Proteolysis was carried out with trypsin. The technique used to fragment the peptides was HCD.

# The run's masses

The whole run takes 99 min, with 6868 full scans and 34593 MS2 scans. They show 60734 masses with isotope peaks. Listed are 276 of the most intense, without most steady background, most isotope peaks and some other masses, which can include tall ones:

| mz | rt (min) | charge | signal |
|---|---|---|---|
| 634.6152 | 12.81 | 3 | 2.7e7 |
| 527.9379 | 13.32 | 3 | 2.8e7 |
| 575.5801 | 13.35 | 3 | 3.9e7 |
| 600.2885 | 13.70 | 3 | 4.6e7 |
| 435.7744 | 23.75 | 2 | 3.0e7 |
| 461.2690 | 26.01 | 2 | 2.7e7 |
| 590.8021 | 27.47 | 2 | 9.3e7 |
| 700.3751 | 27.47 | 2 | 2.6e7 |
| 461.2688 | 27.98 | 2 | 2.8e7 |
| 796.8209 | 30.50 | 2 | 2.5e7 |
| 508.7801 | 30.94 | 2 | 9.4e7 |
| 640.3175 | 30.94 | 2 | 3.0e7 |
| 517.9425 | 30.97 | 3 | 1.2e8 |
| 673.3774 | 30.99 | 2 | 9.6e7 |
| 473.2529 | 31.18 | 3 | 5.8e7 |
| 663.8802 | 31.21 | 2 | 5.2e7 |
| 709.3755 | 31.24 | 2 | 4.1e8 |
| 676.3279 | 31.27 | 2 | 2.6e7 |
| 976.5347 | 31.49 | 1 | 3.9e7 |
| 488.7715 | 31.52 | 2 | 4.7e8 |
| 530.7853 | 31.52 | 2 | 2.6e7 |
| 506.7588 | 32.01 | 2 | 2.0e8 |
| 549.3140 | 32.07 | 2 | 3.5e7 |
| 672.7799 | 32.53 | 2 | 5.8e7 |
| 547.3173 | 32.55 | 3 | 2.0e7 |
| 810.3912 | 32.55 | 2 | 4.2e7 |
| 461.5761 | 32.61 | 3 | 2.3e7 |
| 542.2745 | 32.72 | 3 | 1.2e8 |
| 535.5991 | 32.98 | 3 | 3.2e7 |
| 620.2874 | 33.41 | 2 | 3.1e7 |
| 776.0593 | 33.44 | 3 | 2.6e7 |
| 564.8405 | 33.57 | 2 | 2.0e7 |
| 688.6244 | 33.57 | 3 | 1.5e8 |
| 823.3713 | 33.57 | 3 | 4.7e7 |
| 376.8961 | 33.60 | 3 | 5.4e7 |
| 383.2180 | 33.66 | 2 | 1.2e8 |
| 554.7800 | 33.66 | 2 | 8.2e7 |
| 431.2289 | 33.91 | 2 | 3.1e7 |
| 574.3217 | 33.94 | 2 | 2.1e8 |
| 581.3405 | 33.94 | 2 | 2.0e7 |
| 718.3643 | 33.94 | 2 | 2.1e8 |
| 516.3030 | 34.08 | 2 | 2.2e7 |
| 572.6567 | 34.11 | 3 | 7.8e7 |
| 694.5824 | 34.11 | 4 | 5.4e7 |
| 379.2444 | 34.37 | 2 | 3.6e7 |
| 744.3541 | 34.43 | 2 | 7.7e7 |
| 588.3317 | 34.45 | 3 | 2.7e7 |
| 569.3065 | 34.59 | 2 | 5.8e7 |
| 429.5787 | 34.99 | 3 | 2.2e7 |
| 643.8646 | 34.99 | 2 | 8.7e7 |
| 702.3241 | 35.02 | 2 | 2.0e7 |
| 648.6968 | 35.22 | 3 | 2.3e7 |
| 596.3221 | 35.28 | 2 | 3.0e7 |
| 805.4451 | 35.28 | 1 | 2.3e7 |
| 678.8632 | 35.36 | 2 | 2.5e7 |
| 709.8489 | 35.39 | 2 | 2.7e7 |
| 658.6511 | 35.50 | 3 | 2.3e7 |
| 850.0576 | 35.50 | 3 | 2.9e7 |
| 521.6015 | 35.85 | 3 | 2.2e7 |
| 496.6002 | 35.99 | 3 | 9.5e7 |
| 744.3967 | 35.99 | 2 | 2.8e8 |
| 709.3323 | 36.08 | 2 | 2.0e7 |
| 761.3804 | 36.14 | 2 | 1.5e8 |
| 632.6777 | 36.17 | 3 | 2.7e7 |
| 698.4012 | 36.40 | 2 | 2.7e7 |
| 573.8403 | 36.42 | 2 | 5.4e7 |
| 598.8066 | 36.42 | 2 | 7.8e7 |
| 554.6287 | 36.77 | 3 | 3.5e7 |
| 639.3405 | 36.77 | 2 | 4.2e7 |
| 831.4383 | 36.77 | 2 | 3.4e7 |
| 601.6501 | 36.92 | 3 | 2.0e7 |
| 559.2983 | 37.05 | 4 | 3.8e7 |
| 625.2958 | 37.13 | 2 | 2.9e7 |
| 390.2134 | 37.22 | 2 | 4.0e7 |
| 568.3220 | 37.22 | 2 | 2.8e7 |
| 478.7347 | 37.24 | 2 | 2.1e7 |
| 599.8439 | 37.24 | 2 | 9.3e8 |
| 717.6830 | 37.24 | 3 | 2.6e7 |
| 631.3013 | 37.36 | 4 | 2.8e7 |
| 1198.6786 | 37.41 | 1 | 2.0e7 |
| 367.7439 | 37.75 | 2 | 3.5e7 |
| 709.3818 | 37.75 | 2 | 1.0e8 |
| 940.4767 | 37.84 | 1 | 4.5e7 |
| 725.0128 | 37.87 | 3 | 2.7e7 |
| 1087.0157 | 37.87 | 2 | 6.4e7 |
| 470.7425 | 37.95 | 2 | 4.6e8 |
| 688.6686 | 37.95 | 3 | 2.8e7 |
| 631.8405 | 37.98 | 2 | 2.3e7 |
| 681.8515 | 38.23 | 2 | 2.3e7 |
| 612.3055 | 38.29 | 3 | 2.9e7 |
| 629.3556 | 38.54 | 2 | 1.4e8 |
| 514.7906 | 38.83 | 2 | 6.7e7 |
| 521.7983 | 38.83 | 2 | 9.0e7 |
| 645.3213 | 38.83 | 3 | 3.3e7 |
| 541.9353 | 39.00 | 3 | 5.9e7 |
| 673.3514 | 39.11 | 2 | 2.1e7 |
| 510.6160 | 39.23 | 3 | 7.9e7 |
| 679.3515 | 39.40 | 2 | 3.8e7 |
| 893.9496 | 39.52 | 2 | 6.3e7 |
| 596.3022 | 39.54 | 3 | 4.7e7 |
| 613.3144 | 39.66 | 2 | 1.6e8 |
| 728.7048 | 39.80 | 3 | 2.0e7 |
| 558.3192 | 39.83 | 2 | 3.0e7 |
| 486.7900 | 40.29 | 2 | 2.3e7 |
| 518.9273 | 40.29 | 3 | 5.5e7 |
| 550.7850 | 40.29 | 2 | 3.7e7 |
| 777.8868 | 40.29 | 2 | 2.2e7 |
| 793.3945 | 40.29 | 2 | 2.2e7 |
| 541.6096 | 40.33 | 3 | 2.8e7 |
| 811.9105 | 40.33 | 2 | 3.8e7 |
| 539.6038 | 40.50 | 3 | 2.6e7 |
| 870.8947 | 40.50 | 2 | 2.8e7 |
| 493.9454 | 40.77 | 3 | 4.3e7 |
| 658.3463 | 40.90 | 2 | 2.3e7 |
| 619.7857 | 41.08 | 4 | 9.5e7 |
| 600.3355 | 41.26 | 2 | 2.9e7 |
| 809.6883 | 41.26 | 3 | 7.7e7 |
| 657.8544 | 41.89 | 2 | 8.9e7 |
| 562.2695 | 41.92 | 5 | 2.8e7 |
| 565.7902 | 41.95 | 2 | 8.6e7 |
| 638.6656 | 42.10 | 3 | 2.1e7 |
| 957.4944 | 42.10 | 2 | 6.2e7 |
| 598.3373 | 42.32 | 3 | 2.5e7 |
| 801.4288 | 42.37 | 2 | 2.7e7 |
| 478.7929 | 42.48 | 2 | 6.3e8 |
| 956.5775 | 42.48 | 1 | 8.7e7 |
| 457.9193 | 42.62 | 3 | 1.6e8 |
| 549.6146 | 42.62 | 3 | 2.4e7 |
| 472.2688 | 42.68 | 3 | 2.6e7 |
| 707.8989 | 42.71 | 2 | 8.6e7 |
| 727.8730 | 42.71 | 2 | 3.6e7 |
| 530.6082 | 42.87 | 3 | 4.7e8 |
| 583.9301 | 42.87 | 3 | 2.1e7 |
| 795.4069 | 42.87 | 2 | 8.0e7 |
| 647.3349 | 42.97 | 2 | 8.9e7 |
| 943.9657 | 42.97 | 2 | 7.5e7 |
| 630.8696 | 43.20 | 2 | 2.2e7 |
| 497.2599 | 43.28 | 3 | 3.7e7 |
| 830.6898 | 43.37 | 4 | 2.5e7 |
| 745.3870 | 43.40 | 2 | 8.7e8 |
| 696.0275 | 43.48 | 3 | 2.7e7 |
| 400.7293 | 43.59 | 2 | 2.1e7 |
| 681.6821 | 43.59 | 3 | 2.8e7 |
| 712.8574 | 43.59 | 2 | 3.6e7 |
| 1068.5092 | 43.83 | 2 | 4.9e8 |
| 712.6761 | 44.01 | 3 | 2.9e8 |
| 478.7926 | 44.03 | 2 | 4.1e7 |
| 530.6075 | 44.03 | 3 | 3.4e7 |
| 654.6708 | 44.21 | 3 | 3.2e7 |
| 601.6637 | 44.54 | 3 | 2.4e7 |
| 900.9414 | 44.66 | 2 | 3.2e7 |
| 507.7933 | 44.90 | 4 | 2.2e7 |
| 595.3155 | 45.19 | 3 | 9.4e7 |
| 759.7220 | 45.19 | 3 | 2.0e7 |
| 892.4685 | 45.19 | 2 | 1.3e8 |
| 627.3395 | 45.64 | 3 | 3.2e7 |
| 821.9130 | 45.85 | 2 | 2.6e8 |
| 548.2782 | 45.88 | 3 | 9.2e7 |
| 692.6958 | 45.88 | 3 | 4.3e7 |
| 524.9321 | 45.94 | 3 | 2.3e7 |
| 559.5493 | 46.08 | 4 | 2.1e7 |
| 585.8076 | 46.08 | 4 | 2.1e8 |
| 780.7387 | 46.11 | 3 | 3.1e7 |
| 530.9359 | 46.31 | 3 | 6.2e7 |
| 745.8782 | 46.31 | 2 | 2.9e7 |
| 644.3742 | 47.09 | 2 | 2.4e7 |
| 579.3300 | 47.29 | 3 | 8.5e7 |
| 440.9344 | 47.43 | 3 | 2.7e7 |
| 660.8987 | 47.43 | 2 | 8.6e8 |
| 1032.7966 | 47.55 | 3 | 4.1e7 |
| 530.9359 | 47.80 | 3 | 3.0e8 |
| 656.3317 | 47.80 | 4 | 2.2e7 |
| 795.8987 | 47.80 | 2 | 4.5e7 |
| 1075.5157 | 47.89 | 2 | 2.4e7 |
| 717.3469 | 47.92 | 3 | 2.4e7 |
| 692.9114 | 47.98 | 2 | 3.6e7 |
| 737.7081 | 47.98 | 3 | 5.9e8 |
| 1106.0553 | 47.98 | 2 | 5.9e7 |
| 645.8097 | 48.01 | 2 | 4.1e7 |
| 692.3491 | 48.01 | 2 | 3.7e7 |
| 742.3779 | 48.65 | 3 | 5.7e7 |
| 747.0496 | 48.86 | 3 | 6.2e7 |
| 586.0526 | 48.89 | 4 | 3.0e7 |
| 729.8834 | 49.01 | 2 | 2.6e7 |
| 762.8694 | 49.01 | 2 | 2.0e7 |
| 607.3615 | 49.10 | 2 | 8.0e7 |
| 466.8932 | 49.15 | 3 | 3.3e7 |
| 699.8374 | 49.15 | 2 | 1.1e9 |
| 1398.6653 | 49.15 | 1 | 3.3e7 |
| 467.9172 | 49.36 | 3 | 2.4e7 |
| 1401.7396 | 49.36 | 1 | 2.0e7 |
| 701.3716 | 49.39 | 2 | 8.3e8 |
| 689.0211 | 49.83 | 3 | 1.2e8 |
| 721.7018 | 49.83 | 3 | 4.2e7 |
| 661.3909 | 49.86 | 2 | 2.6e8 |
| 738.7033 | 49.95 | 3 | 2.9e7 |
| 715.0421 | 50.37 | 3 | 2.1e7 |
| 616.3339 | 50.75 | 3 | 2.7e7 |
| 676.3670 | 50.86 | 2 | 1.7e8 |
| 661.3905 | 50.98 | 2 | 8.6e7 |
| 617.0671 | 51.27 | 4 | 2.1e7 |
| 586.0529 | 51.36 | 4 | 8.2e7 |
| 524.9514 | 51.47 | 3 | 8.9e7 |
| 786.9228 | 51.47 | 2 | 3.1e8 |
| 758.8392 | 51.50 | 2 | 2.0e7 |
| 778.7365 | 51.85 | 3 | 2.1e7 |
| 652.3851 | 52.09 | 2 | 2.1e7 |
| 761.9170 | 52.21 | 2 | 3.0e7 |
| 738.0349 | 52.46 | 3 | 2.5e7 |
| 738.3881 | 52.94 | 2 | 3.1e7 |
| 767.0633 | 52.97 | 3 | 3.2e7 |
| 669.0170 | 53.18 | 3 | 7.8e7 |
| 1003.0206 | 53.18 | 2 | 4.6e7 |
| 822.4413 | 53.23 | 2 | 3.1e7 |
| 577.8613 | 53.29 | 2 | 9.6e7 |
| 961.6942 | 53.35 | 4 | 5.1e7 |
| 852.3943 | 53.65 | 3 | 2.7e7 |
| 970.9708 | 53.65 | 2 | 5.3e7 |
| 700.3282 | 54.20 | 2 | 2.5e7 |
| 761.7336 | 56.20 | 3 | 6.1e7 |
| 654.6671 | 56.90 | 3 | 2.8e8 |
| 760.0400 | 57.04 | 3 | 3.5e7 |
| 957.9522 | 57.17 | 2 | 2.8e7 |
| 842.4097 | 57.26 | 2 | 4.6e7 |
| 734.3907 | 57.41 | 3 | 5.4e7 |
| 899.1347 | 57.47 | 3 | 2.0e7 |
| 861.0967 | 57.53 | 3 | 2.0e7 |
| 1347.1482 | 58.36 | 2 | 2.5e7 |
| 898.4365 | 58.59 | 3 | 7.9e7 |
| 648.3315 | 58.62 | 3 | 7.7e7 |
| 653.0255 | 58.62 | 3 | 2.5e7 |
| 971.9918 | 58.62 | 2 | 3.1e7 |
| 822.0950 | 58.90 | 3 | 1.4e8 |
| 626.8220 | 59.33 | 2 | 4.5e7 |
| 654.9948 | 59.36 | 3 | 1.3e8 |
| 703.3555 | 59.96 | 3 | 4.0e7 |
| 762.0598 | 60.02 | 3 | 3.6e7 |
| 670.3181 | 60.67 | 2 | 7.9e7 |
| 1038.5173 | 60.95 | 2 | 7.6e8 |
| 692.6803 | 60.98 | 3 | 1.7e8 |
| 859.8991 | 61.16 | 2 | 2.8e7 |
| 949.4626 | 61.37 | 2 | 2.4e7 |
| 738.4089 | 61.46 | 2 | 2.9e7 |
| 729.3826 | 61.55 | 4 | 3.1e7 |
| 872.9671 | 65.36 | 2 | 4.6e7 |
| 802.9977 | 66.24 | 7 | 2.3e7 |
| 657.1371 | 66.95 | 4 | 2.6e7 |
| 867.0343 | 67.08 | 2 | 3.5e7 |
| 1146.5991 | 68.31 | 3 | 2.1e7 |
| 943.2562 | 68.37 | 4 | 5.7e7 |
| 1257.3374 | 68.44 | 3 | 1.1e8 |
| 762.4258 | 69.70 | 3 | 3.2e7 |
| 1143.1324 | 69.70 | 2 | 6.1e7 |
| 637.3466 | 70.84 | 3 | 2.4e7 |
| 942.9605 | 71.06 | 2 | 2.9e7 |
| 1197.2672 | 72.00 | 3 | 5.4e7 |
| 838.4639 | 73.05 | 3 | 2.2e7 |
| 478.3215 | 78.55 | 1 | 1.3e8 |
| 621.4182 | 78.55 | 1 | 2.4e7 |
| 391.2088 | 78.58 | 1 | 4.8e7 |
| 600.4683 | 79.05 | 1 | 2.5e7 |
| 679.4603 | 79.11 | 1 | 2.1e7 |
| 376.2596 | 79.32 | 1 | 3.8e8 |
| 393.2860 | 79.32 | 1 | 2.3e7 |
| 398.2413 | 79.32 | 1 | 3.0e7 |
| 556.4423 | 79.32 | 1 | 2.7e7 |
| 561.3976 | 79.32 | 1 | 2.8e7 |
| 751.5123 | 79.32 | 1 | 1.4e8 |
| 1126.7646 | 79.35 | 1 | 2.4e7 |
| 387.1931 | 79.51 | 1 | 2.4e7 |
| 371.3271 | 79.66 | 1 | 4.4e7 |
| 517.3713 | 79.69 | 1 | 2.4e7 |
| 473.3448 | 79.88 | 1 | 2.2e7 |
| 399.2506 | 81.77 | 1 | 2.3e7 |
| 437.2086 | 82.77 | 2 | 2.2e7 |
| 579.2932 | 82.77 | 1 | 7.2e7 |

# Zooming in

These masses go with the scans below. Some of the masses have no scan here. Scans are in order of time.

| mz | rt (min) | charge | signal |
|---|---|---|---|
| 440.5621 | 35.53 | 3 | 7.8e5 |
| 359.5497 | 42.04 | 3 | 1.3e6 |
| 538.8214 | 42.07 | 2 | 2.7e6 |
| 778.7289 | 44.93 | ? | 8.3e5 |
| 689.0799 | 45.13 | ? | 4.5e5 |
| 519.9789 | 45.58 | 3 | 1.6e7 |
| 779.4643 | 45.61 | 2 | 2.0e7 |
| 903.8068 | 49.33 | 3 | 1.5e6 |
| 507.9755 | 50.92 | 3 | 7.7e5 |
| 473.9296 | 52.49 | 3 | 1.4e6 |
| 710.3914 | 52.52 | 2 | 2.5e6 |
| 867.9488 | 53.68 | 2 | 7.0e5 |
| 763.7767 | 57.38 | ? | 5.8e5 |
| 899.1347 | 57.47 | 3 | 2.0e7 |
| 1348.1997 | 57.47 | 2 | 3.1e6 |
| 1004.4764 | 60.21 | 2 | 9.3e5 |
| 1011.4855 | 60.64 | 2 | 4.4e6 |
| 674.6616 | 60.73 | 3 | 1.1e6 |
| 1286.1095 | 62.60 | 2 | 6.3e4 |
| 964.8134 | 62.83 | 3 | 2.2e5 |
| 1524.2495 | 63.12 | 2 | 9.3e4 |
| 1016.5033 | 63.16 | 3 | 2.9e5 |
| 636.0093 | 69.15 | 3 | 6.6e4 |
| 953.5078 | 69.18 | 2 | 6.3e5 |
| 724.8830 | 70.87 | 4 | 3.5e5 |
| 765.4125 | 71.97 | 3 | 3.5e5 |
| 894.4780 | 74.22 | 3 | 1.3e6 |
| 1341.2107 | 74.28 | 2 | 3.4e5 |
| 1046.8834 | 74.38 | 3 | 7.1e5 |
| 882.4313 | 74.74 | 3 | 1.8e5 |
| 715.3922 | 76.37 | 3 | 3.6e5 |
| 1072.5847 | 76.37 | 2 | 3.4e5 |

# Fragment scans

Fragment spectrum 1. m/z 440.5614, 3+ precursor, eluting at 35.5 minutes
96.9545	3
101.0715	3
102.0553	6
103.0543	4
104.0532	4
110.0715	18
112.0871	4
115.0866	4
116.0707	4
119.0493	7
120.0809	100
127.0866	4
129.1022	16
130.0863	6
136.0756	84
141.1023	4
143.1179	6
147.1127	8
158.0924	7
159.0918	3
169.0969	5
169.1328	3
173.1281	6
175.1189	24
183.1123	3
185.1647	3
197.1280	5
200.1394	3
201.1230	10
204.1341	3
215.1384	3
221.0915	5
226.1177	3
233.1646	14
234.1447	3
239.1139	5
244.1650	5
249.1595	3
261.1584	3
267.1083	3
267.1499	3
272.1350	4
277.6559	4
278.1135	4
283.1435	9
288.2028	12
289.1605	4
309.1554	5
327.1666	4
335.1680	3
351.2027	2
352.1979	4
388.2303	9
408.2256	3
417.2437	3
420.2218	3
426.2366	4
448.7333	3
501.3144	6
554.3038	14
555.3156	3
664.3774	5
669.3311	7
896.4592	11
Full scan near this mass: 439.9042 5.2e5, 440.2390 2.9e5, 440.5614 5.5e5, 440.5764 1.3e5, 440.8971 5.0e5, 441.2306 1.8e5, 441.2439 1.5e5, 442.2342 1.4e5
Matches:
1. IFYGGLDHELR (near certain)
Matched peaks:
ion	m/z
imm F	120.08
imm Y	136.08
y1	175.12
imm H	110.07
y4	554.30
a2	233.16
y2	288.20
y8	896.46
y5	669.33
y1-NH3	158.09
imm E	102.06
HE-CO internal	239.11
YG internal	221.09
YGG internal	278.11
y4^2	277.66
imm R-NH3	112.09
y3	417.24
y8^2	448.73
y5^2	335.17
b2	261.16
HE internal	267.11
y7^2	420.22

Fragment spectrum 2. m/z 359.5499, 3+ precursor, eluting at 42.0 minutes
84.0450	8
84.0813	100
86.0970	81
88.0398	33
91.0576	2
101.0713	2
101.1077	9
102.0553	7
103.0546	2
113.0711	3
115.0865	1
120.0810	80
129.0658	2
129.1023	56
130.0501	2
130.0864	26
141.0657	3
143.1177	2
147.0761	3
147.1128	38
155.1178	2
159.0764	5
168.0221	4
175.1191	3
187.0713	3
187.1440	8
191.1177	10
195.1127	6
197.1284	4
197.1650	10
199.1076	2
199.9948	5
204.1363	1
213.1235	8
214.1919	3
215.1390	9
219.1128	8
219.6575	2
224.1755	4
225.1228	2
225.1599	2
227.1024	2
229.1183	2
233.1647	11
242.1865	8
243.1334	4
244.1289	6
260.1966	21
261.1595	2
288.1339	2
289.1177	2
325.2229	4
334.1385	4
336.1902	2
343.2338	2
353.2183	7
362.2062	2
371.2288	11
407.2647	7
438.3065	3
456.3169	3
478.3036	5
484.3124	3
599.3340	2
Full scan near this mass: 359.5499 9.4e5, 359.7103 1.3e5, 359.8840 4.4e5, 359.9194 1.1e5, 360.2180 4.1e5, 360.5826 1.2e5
Matches:
1. KIELDAFLK (near certain)
Matched peaks:
ion	m/z
imm K-NH3	84.08
imm L/I	86.10
imm F	120.08
y1-H2O	129.10
y1	147.11
imm D	88.04
y1-NH3	130.09
y2	260.20
FL-CO internal	233.16
b3	371.23
AF-CO internal	191.12
a1	101.11
IE-CO internal	215.14
imm E-H2O	84.05
b2	242.19
AF internal	219.11
y3	407.26
b3-H2O	353.22
imm E	102.06
y4	478.30
DA-CO internal	159.08
b2-H2O	224.18
IE internal	243.13
DAF internal	334.14
DA internal	187.07
a2	214.19
b4	484.31
a4	456.32
IE-H2O internal	225.12
b2-NH3	225.16
FL internal	261.16
LD internal	229.12
b5	599.33
a3	343.23
y3^2	204.14

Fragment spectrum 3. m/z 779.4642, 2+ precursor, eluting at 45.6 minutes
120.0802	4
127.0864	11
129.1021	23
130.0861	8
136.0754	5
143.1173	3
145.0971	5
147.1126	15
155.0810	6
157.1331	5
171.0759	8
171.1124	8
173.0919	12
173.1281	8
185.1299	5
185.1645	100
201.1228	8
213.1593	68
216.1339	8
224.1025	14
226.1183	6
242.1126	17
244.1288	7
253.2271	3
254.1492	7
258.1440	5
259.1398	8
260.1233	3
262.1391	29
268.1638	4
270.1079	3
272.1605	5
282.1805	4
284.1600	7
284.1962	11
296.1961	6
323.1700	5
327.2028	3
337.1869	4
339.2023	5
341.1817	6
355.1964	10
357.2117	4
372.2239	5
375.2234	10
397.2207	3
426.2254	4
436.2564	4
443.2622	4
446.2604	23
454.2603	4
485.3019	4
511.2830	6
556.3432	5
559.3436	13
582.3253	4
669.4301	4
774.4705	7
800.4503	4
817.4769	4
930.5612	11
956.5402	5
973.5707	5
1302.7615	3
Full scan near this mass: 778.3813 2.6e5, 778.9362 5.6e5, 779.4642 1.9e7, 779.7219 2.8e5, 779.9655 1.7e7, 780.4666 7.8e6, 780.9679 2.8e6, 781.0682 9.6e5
Matches:
1. IVATSLGVSK(+43.01)IAIDK (very likely)
Matched peaks:
ion	m/z
a2	185.16
b2	213.16
y2	262.14
y1-H2O	129.10
y4	446.26
ATS-H2O internal	242.11
y1	147.11
y5	559.34
AT internal	173.09
b3	284.20
y3	375.22
SK(+43.01) internal	259.14
VA internal	171.11
y1-NH3	130.09
SL internal	201.12
SL-CO internal	173.13
y2-H2O	244.13
VAT-H2O internal	254.15
AT-H2O internal	155.08
SK(+43.01)I internal	372.22
IA internal	185.13
IA-CO internal	157.13
AT-CO internal	145.10
SLG internal	258.14
VAT internal	272.16
y9-NH3	956.54
y9	973.57
b5-H2O	454.26
y3-H2O	357.21
SK(+43.01)IA internal	443.26
y7	817.48
y7-NH3	800.45
VA-CO internal	143.12
ATS internal	260.12

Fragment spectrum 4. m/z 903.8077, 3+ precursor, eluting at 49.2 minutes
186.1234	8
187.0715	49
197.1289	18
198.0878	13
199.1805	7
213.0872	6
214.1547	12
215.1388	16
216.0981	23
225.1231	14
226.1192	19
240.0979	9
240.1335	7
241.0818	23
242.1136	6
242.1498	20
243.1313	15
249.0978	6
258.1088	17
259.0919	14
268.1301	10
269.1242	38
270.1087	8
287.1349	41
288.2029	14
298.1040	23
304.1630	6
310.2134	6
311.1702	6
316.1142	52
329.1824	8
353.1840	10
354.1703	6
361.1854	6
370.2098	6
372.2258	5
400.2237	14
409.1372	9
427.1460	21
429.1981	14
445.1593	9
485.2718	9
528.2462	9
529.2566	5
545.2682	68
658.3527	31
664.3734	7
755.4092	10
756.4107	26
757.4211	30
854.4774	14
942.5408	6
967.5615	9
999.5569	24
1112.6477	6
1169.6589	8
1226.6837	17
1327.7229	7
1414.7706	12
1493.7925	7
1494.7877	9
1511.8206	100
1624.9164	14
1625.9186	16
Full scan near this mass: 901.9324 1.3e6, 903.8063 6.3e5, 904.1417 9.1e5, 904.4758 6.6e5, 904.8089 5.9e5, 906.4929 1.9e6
Matches:
1. ASQLQEGEEILPSTGGIGK(+57.02)VLPSGER (very likely)
Matched peaks:
ion	m/z
y15	1511.82
y5	545.27
EGE internal	316.11
EG internal	187.07
b3	287.13
b3-H2O	269.12
y6	658.35
y7	757.42
y15^2	756.41
y9	999.56
y4-NH3^2	216.10
EE-H2O internal	241.08
EGE-H2O internal	298.10
QL internal	242.15
QE internal	258.11
y12	1226.68
y16 iso1	1625.92
b4	400.22
EE internal	259.09
y16	1624.92
GEEI internal	429.20
y14	1414.77
QL-CO internal	214.15
y5-NH3	528.25
EGEE internal	445.16
y15-NH3	1494.79
QE-H2O internal	240.10
y11	1169.66
b3-NH3	270.11
SQL internal	329.18
y15-H2O	1493.79
y13	1327.72
y13^2	664.37
y2	304.16
SQL-H2O internal	311.17
VLP internal	310.21
y7-H2O^2	370.21
PSG internal	242.11
y3	361.19
y10	1112.65
y8	942.54
a4	372.23

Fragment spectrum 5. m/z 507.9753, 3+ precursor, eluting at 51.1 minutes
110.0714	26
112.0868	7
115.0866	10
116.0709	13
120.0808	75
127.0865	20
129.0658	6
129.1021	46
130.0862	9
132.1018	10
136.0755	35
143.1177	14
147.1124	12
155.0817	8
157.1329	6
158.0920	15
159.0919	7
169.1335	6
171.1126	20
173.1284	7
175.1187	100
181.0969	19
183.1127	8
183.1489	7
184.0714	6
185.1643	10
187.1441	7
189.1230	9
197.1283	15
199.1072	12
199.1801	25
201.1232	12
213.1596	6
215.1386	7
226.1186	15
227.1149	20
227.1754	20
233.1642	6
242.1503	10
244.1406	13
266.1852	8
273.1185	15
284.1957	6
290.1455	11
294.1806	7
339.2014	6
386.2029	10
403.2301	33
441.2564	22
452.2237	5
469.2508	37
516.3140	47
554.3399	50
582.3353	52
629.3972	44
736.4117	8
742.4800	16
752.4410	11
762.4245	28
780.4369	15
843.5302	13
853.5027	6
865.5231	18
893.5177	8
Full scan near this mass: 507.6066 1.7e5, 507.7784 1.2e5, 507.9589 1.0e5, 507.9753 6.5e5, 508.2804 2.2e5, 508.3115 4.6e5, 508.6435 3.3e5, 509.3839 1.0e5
Matches:
1. SRPGALPTILLLDR (near certain)
Matched peaks:
ion	m/z
y1	175.12
b6	582.34
y10-NH3^2	554.34
y4	516.31
y5	629.40
b5	469.25
y3	403.23
b8-H2O	762.42
IL-CO internal	199.18
a5	441.26
IL internal	227.18
PT-CO internal	171.11
PG-CO internal	127.09
b2-NH3	227.11
PT-H2O internal	181.10
a9	865.52
y6	742.48
TI-H2O internal	197.13
b8	780.44
y1-NH3	158.09
y2-NH3	273.12
PGA internal	226.12
b2	244.14
y7	843.53
PT internal	199.11
a8	752.44
y2	290.15
y3-NH3	386.20
GAL internal	242.15
PG internal	155.08
b9	893.52
imm R-NH3	112.09
TI-CO internal	187.14
TI internal	215.14
PGAL internal	339.20
GA internal	129.07
b5-NH3	452.22

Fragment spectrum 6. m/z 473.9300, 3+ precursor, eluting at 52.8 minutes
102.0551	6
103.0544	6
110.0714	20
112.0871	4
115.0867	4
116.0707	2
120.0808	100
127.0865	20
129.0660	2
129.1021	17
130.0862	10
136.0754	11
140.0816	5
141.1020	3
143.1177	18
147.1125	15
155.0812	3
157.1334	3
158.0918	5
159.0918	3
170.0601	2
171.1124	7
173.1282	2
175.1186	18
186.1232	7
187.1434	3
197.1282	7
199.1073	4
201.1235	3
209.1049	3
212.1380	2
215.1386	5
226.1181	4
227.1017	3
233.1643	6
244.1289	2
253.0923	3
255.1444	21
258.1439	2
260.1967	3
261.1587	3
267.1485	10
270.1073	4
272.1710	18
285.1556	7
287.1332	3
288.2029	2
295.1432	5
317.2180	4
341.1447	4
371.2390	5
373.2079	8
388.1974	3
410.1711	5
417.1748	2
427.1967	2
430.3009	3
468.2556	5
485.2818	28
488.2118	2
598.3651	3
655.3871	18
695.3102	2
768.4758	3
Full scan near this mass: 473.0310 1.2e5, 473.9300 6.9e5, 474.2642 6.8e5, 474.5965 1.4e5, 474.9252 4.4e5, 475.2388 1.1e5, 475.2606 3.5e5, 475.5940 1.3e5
Matches:
1. FFDK(+43.01)AIGINVPR (very likely)
Matched peaks:
ion	m/z
imm F	120.08
y4	485.28
y2-NH3	255.14
y1	175.12
y2	272.17
y6	655.39
IG-CO internal	143.12
a2	267.15
VP internal	197.13
y3^2	186.12
IG internal	171.11
GIN internal	285.16
y3	371.24
b8^2	468.26
b3	410.17
y1-NH3	158.09
b2	295.14
imm R-NH3	112.09
y5	598.37
DK(+43.01) internal	287.13
y7	768.48

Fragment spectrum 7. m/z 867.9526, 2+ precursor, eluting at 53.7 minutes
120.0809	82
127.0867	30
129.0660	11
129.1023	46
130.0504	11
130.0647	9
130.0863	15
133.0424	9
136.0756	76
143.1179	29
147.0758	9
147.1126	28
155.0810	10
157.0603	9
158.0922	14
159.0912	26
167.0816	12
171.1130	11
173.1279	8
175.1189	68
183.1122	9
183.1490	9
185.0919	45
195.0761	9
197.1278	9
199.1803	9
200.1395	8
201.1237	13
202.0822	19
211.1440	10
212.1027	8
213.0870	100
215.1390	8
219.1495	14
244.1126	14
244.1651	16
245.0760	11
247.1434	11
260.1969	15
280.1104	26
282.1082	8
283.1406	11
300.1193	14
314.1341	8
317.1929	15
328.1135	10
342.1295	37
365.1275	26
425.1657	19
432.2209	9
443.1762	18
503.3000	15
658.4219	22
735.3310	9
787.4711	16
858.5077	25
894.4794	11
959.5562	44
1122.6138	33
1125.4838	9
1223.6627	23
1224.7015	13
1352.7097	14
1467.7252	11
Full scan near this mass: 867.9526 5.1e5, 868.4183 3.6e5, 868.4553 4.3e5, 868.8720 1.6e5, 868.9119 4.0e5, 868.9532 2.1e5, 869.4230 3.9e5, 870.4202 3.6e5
Matches:
1. GLPDETYTAESIALVR (near certain)
Matched peaks:
ion	m/z
imm Y	136.08
y1	175.12
y9	959.56
PDE internal	342.13
y10	1122.61
a2	143.12
y8	858.51
y11	1223.66
y6	658.42
PDET internal	443.18
y7	787.47
y1-NH3	158.09
y12	1352.71
b2	171.11
y13	1467.73

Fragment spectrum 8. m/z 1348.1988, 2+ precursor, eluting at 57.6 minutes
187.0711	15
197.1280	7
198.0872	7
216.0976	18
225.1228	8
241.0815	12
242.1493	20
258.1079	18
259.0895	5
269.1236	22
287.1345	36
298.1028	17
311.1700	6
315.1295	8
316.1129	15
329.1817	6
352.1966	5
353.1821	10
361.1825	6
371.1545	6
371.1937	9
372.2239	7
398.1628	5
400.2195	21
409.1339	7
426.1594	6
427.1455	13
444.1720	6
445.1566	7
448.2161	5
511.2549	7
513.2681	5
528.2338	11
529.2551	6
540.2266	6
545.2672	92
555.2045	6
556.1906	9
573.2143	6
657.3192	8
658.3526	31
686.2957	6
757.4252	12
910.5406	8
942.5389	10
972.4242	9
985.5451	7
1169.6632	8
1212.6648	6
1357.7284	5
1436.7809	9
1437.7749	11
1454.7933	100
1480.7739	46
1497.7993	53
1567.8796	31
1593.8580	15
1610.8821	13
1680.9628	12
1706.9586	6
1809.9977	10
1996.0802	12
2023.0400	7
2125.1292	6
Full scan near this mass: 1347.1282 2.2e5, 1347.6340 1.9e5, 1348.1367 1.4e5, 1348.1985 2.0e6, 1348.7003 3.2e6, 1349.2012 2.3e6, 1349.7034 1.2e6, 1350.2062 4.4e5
Matches: no confident match

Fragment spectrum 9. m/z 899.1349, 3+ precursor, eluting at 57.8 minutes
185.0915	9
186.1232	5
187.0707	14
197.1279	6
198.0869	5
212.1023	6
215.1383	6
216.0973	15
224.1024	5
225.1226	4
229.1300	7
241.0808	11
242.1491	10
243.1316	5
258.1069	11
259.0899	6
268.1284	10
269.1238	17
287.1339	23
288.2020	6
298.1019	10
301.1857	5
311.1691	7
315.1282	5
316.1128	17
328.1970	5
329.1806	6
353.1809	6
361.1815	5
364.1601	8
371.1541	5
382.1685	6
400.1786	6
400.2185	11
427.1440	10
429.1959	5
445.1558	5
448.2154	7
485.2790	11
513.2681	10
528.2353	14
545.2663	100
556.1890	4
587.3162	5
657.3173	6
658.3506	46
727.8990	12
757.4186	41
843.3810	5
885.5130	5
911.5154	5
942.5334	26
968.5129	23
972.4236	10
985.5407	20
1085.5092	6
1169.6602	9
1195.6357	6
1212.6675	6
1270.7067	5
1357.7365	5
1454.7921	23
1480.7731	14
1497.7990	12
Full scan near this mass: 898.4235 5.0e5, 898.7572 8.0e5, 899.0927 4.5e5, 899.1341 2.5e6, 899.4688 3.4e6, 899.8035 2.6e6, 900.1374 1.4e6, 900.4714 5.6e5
Matches: unassigned

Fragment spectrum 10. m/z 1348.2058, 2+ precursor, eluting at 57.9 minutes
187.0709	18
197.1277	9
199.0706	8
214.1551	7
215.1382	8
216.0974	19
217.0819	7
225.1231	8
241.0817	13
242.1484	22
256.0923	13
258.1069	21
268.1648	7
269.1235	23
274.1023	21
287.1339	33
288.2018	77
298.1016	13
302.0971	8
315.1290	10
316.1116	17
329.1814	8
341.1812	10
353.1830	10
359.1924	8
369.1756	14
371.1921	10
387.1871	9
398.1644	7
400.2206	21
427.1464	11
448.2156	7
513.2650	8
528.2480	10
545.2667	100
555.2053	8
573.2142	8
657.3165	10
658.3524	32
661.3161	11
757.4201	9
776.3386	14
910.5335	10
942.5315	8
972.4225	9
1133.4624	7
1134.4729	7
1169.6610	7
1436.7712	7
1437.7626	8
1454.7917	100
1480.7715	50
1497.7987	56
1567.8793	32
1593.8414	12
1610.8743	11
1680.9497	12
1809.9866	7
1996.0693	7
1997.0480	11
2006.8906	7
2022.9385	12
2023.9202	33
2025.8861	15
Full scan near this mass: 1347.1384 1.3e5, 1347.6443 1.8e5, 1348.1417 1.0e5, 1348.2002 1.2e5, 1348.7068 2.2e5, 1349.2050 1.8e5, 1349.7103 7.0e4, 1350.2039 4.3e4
Matches: not identified

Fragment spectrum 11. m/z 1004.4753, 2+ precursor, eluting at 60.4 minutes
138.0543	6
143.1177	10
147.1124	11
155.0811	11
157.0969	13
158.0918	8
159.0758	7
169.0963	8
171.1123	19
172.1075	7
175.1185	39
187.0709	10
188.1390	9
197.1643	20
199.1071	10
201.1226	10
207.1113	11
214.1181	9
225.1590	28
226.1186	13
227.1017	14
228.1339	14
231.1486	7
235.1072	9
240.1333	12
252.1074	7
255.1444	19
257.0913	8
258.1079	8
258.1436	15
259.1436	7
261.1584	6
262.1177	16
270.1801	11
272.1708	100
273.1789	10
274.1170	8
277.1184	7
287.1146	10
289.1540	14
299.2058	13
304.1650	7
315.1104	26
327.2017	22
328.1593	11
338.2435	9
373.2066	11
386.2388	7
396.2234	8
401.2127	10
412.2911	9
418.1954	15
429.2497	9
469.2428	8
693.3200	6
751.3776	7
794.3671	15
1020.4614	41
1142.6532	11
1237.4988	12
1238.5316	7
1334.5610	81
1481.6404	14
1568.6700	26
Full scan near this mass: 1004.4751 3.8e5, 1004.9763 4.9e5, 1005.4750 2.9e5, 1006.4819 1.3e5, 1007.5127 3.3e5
Matches:
1. GVLGLSFPGC(+57.02)PETYEEPR (near certain)
Matched peaks:
ion	m/z
y2	272.17
y11	1334.56
y8	1020.46
y1	175.12
PGC(+57.02) internal	315.11
y13	1568.67
b4	327.20
LG internal	171.11
y2-NH3	255.14
y6	794.37
GLS internal	258.14
PE internal	227.10
y12	1481.64
a4	299.21
b2	157.10
GLS-H2O internal	240.13
y10	1237.50
PG internal	155.08
b3	270.18
SF-CO internal	207.11
PE-CO internal	199.11
LS internal	201.12
y3	401.21
LG-CO internal	143.12
SF internal	235.11
y1-NH3	158.09
y5	693.32

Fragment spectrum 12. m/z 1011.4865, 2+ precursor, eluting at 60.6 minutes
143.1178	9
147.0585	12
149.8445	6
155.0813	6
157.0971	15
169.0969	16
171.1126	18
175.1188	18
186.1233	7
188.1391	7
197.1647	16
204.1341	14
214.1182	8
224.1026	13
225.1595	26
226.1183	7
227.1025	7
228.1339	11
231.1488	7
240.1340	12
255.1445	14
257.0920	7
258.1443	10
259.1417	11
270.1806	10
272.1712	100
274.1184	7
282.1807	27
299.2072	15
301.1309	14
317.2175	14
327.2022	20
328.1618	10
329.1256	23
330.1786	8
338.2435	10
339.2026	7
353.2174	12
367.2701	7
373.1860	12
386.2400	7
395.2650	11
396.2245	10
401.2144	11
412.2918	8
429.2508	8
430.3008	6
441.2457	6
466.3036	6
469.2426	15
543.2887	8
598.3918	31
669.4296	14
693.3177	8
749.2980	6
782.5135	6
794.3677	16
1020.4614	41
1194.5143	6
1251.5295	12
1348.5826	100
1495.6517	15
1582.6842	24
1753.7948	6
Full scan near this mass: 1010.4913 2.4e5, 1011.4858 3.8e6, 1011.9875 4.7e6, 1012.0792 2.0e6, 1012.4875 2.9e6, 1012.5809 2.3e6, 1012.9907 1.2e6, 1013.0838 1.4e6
Against scan 11, the neutral mass is about 14.02 Da heavier. The peaks in common include that scan's b3, b4, y1, y2, y3, y5, y6 and y8. Moved by the same mass: scan 11's y10 to 1251.53, y11 to 1348.58, y12 to 1495.65, y13 to 1582.68.
Matches:
1. GVLGLSFPGC(+71.04)PETYEEPR (very likely)
Matched peaks:
ion	m/z
y11	1348.58
y2	272.17
y8	1020.46
y13	1582.68
PGC(+71.04) internal	329.13
b4	327.20
y1	175.12
LG internal	171.11
y6	794.37
a4	299.21
y12	1495.65
b2	157.10
y2-NH3	255.14
GLS-H2O internal	240.13
y10	1251.53
y3	401.21
b3	270.18
GLS internal	258.14
LG-CO internal	143.12
y5	693.32
PE internal	227.10
PG internal	155.08
y9	1194.51
PETYEE internal	749.30

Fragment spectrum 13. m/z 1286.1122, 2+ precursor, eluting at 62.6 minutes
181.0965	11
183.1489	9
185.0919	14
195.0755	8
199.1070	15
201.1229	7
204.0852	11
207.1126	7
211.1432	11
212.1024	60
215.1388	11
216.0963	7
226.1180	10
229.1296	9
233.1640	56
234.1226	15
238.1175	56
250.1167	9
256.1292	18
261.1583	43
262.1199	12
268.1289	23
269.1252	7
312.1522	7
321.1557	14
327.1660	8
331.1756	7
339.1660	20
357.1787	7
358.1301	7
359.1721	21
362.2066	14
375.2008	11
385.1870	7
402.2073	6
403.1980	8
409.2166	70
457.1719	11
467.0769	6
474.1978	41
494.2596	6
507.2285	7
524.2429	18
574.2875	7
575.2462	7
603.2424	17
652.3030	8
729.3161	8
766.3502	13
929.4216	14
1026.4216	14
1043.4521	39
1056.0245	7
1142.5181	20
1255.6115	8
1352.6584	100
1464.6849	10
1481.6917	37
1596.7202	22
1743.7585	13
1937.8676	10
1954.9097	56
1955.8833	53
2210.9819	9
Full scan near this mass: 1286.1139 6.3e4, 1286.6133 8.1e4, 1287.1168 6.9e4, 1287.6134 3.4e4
Matches:
1. FITPSAPNFDEPLVNYNQDAYR (near certain)
Matched peaks:
ion	m/z
y11	1352.66
y3	409.22
PN internal	212.10
y16	1954.91
a2	233.16
PSA-H2O internal	238.12
b2	261.16
PNFD internal	474.20
y8	1043.45
y12	1481.69
y13	1596.72
PNF internal	359.17
y9	1142.52
y4	524.24
PSA internal	256.13
PNFDE internal	603.24
NF-CO internal	234.12
TP internal	199.11
b3	362.21
PS internal	185.09
y8-NH3	1026.42
y7	929.42
y2-NH3	321.16
y6	766.35
NF internal	262.12
PL internal	211.14
TP-H2O internal	181.10
IT internal	215.14
y16-NH3	1937.87
y12-NH3	1464.68
PL-CO internal	183.15
y5	652.30
y10	1255.61
y4-NH3	507.23
TPSA internal	357.18

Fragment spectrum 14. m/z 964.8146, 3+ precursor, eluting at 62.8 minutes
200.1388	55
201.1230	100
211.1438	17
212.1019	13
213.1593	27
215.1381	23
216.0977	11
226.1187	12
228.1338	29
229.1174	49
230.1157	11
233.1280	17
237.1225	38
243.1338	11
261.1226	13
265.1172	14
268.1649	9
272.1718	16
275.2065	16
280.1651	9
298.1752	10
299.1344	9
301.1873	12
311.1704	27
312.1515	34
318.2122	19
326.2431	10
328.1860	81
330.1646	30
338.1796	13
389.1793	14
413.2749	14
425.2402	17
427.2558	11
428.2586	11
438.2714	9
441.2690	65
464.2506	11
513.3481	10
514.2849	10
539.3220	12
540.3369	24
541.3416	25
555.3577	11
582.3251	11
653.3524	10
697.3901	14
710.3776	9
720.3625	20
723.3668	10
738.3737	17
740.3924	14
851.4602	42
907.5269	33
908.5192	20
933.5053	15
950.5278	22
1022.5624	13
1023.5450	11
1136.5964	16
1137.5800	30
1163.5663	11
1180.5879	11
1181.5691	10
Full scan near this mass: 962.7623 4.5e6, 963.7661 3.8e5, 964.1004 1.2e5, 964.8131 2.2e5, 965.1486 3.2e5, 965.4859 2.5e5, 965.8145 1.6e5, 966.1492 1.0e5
Matches: no confident match

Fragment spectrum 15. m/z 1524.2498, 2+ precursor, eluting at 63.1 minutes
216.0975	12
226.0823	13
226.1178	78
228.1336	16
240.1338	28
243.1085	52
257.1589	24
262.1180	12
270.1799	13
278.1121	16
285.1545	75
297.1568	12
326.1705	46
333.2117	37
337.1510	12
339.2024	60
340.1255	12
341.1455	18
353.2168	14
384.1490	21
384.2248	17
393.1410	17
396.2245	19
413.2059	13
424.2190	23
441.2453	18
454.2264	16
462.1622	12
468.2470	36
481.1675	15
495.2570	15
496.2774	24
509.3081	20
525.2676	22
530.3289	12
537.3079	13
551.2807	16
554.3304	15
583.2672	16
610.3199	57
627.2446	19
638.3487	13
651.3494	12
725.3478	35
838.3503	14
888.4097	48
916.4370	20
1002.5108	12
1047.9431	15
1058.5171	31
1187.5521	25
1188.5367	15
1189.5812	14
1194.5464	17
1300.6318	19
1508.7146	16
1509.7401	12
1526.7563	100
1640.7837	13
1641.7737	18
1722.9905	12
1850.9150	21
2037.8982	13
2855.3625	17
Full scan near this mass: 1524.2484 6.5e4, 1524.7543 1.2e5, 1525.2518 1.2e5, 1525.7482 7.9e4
Matches:
1. GNIVGLNQNTGEPIDPQIEGIYDNYSVK (near certain)
Matched peaks:
ion	m/z
b3	285.15
PQI internal	339.20
y5	610.32
y7	888.41
PID internal	326.17
y3	333.21
PQIE internal	468.25
y6	725.35
y9	1058.52
y10	1187.55
y4	496.28
a3	257.16
b5-NH3	424.22
PQIEG internal	525.27
y16	1850.92
y11	1300.63
b5	441.25
DPQ internal	341.15
y14 iso1	1641.77
YDN internal	393.14
b4	384.22
PIDPQ internal	551.28
y13-NH3	1508.71
IDPQ internal	454.23
b6	554.33
y14	1640.78
b6-NH3	537.31
IVG internal	270.18
PQIEGI internal	638.35
b7-NH3	651.35

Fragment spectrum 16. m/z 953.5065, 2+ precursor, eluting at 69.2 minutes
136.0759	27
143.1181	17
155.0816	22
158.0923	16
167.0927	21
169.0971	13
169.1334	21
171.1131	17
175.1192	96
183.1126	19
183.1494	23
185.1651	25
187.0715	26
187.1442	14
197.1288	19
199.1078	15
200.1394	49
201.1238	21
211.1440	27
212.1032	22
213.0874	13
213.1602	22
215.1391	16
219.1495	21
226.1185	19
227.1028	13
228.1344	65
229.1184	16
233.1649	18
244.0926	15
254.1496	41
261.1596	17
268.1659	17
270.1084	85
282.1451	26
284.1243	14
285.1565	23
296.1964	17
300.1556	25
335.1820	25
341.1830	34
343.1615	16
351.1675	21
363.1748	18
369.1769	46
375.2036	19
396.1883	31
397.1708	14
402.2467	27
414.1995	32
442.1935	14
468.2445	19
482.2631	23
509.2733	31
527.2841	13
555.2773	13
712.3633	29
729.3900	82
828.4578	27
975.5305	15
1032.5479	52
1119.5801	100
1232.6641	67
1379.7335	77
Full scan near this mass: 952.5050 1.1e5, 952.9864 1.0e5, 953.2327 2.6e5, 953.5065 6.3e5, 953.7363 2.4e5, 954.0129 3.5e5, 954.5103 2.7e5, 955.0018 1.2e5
Matches:
1. EGINIFLSGFVPTENLR (near certain)
Matched peaks:
ion	m/z
y10	1119.58
y1	175.12
y6	729.39
y12	1379.73
y11	1232.66
IN internal	228.13
y9	1032.55
IN-CO internal	200.14
b4	414.20
b4-H2O	396.19
b5-H2O	509.27
y6-NH3	712.36
y7	828.46
y3	402.25
b3-H2O	282.15
b2	187.07
b3	300.16
GIN internal	285.16
VP-CO internal	169.13
LS internal	201.12
NIF internal	375.20
LS-H2O internal	183.11
VP internal	197.13
IF-CO internal	233.16
GI internal	171.11
IF internal	261.16
GI-CO internal	143.12
y1-NH3	158.09
PT internal	199.11
EN internal	244.09
y8	975.53
PTEN internal	442.19
b4-NH3	397.17
b5	527.28
PTENL internal	555.28

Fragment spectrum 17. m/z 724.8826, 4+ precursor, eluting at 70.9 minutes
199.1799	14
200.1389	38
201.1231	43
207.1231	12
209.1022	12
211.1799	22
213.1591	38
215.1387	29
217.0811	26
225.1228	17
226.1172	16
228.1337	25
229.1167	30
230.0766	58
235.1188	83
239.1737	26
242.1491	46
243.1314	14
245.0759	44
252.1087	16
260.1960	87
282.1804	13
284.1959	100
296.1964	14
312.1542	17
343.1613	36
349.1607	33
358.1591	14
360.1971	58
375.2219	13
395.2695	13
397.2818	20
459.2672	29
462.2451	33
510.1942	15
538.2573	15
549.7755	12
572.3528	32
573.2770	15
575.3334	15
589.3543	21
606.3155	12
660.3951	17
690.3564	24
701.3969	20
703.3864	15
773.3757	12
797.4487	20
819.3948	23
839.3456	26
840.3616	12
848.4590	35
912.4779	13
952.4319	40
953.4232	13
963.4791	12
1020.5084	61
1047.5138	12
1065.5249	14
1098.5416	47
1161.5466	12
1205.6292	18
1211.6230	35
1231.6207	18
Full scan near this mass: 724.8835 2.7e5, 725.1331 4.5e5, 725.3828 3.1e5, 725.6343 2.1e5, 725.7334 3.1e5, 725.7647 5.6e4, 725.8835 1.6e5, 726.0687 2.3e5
Matches:
1. GILQPHNLIDELDNILGEDHATLDLK (very likely)
Matched peaks:
ion	m/z
b3	284.20
y2	260.20
y10	1098.54
LDN internal	343.16
y11	1211.62
PHNL internal	462.25
PHN internal	349.16
PHNLID internal	690.36
y5	589.35
y7	797.45
y6	660.40
IDE internal	358.16
y3	375.22
y8	912.48
y11^2	606.32
y10^2	549.78

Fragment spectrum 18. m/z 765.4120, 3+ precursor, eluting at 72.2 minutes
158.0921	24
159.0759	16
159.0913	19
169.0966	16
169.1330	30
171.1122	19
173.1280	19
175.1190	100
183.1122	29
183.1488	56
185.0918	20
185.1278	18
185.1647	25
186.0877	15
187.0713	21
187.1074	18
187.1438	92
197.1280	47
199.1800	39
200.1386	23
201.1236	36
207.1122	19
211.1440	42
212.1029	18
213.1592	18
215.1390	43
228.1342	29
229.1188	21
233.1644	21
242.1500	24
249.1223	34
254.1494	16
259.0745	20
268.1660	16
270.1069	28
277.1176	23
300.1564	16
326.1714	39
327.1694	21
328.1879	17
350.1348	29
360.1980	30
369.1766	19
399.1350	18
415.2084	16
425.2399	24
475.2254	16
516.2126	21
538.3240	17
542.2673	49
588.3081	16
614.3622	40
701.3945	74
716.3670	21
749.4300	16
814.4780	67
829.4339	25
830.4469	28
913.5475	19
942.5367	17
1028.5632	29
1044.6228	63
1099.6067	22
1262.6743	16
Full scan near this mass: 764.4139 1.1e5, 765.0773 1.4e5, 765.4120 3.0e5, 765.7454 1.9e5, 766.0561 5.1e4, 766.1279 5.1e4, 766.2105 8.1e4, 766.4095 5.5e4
Matches:
1. EM(+15.99)ASVLLSALYADVISPTQIR picked at isotope +1 (very likely)
Matched peaks:
ion	m/z
y1	175.12
y6	701.39
y7	814.48
y5	614.36
YAD internal	350.13
y1-NH3	158.09
y10	1099.61
b5-H2O	516.21
b2-H2O	259.07
y8	913.55
DVI internal	328.19
y11	1262.67

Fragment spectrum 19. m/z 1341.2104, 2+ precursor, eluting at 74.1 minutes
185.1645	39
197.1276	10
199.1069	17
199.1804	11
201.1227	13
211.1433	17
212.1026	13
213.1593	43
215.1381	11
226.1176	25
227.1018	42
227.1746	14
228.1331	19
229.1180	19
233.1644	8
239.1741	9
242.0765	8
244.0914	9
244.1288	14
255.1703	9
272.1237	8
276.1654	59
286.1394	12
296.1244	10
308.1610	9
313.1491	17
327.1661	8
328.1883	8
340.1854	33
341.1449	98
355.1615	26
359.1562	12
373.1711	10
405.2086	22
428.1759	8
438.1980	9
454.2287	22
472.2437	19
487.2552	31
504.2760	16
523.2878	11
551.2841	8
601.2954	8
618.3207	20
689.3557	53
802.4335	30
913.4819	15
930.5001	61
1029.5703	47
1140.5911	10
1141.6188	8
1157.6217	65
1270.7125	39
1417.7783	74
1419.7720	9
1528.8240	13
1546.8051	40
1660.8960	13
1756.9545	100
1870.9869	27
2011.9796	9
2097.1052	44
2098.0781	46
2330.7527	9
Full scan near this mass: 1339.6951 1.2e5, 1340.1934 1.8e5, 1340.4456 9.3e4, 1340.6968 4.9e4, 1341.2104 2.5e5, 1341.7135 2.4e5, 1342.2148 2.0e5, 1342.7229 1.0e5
Matches:
1. VILDGSPENPLEFIQVQIANVETR (near certain)
Matched peaks:
ion	m/z
y15	1756.95
PEN internal	341.14
y12	1417.78
y10	1157.62
y8	930.50
y2	276.17
y6	689.36
y9	1029.57
y18	2097.11
b2	213.16
PE internal	227.10
y13	1546.81
a2	185.16
y11	1270.71
PLE internal	340.19
y4-NH3	487.26
y7	802.43
y16	1870.99
y3	405.21
ENPL internal	454.23
y5	618.32
LD internal	229.12
QV internal	228.13
PE-CO internal	199.11
PL internal	211.14
y4	504.28
y8-NH3	913.48
IL internal	227.17
NP internal	212.10
LD-CO internal	201.12
y13-H2O	1528.82
LDG internal	286.14
IL-CO internal	199.18
y10-NH3	1140.59
LDGS internal	373.17
EN internal	244.09
PENP internal	438.20
PENPL internal	551.28
y5-NH3	601.30
SPEN internal	428.18

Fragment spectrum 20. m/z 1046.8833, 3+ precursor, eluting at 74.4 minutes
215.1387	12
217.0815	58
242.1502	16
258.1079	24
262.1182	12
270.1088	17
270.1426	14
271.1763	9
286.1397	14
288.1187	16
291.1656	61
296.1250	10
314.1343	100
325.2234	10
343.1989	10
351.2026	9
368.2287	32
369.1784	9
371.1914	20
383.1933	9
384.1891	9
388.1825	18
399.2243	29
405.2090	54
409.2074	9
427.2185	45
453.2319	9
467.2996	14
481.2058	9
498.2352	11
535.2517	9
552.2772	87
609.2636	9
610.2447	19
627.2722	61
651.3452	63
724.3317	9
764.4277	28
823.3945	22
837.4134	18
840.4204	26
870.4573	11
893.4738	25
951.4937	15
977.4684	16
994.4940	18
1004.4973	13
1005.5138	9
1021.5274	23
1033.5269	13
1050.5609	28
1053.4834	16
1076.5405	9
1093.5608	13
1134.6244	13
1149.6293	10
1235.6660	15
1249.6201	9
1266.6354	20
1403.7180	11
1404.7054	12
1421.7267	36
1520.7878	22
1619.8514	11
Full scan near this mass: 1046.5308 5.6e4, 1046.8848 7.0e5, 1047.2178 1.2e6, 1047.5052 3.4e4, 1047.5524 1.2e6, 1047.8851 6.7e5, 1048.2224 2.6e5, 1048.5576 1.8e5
Matches: unknown

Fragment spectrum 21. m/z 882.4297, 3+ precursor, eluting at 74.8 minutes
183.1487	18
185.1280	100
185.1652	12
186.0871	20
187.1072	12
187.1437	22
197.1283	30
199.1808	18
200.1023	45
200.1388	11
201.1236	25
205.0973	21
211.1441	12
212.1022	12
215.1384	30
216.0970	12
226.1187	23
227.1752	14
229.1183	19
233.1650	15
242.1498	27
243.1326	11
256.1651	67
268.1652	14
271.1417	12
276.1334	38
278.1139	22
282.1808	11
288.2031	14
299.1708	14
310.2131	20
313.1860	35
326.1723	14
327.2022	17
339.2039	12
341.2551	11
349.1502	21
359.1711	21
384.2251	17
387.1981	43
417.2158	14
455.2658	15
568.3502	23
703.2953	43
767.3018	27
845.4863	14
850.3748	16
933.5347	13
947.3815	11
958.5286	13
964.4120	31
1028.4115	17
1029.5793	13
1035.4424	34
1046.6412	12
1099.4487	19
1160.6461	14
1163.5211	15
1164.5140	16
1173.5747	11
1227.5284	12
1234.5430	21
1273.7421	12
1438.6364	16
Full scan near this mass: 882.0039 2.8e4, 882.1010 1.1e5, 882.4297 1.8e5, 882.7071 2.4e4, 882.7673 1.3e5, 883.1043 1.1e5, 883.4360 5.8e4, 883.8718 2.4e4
Matches:
1. LAAIQALYNALGFAQANFSNDM(+15.99)ER picked at isotope +1 (toss-up)
2. LAAIQALYNALGFAQ(+0.98)ANFSNDM(+15.99)ER (long shot)
Matched peaks for the leading candidate:
ion	m/z
b2	185.13
b3	256.17
y3-CH4SO	387.20
GFA internal	276.13
AIQ internal	313.19
y8-CH4SO	964.41
y6	767.30
ALG internal	242.15
b6	568.35
YNA internal	349.15
y11-CH4SO	1234.54
y9	1099.45
y8	1028.41
AAIQ internal	384.23
y13-CH4SO	1438.64
y7-CH4SO	850.37
NAL internal	299.17
b9	958.53
b10	1029.58
AQA internal	271.14
y10	1227.53

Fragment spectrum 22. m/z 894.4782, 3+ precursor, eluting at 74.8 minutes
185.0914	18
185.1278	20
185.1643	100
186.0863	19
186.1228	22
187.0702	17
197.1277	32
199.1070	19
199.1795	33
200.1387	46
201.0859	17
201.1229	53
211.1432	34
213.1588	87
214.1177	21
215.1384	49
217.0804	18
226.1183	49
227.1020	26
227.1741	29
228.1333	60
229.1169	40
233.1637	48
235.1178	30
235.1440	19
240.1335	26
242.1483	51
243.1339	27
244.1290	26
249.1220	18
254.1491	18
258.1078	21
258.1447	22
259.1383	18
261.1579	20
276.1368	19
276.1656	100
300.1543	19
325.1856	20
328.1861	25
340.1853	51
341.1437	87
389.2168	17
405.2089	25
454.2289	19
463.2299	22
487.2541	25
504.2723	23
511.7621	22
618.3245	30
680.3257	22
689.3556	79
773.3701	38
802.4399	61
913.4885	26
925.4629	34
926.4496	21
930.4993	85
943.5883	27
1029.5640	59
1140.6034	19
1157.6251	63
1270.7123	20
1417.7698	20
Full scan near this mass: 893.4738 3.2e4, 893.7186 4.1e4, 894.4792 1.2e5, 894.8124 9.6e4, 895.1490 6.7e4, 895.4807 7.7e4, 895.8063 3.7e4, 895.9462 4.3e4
Same neutral mass as scan 19, at another charge. Shared peaks include that scan's y5, y6, y7, y8, y9, y10, y11 and y12.
Matches:
1. VILDGSPENPLEFIQVQIANVETR (near certain)
Matched peaks:
ion	m/z
y2	276.17
a2	185.16
b2	213.16
PEN internal	341.14
y8	930.50
y6	689.36
y10	1157.63
y7	802.44
QV internal	228.13
y9	1029.56
LD-CO internal	201.12
PLE internal	340.19
IQ internal	242.15
LE-CO internal	215.14
FI-CO internal	233.16
QV-CO internal	200.14
LD internal	229.12
PL internal	211.14
b9	925.46
IL-CO internal	199.18
y5	618.32
IL internal	227.17
LE internal	243.13
y4-NH3^2	244.13
PE internal	227.10
y4-NH3	487.25
y3	405.21
y4	504.27
PENPLE internal	680.33
NV-CO internal	186.12
NV internal	214.12
NPL internal	325.19
y11	1270.71
FI internal	261.16
IA internal	185.13
y12	1417.77
y10-NH3	1140.60
ENPL internal	454.23
AN internal	186.09
PE-CO internal	199.11
SP internal	185.09
y2-NH3	259.14
FIQ internal	389.22

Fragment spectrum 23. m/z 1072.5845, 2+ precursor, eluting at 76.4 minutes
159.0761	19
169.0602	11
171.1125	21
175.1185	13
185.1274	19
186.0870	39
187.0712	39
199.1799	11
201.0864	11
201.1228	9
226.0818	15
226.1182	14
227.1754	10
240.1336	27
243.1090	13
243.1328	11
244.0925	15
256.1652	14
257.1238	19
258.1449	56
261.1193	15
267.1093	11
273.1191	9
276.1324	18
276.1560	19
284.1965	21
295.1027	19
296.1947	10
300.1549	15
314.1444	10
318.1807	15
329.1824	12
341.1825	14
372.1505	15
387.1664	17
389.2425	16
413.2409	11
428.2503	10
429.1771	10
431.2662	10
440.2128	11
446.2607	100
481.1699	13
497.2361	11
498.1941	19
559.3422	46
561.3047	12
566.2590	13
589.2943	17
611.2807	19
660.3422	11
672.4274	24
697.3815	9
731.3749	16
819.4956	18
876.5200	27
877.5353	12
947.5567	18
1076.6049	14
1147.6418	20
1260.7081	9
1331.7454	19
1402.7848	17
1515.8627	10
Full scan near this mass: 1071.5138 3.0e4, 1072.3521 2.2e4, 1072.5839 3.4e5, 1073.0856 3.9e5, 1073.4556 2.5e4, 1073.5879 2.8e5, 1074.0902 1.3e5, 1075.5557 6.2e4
Matches:
1. DAGQGSLLAALAEAGFLIGLEK (near certain)
Matched peaks:
ion	m/z
y4	446.26
y2-H2O	258.14
y5	559.34
b2	187.07
GQ internal	186.09
y8	876.52
y6	672.43
LIG internal	284.20
IG internal	171.11
y11	1147.64
a2	159.08
b7-H2O	611.28
LA internal	185.13
AGQ internal	257.12
b6-H2O	498.19
y2	276.16
y13	1331.75
y7	819.50
y9	947.56
AGF internal	276.13
y14	1402.78
y3	389.24
GFL internal	318.18
b3-H2O	226.08
b3	244.09
GLE internal	300.15
b4	372.15
LAA internal	256.17
y10	1076.60
GQG internal	243.11
LL-CO internal	199.18
AE internal	201.09
IGLE internal	413.24
LE internal	243.13
b2-H2O	169.06
b5	429.18
y15	1515.86
LL internal	227.18
AGQG internal	314.14
GFLI internal	431.27
y4-H2O	428.25
SL internal	201.12
y12	1260.71
QGS internal	273.12

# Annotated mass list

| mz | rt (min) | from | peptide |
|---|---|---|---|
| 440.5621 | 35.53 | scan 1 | IFYGGLDHELR |
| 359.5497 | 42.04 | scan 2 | KIELDAFLK |
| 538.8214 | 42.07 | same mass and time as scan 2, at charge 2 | KIELDAFLK |
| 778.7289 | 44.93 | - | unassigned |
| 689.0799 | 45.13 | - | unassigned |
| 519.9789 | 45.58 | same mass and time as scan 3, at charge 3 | IVATSLGVSK(+43.01)IAIDK |
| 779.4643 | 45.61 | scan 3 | IVATSLGVSK(+43.01)IAIDK |
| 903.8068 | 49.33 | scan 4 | ASQLQEGEEILPSTGGIGK(+57.02)VLPSGER |
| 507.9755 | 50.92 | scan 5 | SRPGALPTILLLDR |
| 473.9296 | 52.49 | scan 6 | FFDK(+43.01)AIGINVPR |
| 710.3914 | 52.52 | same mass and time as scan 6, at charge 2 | FFDK(+43.01)AIGINVPR |
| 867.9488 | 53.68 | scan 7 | GLPDETYTAESIALVR |
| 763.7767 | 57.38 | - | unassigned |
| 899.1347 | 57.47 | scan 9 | unassigned |
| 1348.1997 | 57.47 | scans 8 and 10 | unassigned |
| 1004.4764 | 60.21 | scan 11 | GVLGLSFPGC(+57.02)PETYEEPR |
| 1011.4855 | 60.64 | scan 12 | GVLGLSFPGC(+71.04)PETYEEPR |
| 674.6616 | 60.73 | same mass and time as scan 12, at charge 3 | GVLGLSFPGC(+71.04)PETYEEPR |
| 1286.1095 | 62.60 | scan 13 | FITPSAPNFDEPLVNYNQDAYR |
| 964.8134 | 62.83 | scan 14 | unassigned |
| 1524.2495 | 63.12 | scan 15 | GNIVGLNQNTGEPIDPQIEGIYDNYSVK |
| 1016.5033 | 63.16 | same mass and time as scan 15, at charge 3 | GNIVGLNQNTGEPIDPQIEGIYDNYSVK |
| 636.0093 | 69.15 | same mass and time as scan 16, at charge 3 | EGINIFLSGFVPTENLR |
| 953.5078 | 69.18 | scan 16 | EGINIFLSGFVPTENLR |
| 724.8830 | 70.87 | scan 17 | GILQPHNLIDELDNILGEDHATLDLK |
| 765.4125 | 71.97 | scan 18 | EM(+15.99)ASVLLSALYADVISPTQIR picked at isotope +1 |
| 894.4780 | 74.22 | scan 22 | VILDGSPENPLEFIQVQIANVETR |
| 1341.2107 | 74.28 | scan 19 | VILDGSPENPLEFIQVQIANVETR |
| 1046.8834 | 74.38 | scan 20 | unassigned |
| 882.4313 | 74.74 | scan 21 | LAAIQALYNALGFAQANFSNDM(+15.99)ER picked at isotope +1 (uncertain) |
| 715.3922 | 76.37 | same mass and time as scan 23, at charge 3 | DAGQGSLLAALAEAGFLIGLEK |
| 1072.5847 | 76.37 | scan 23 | DAGQGSLLAALAEAGFLIGLEK |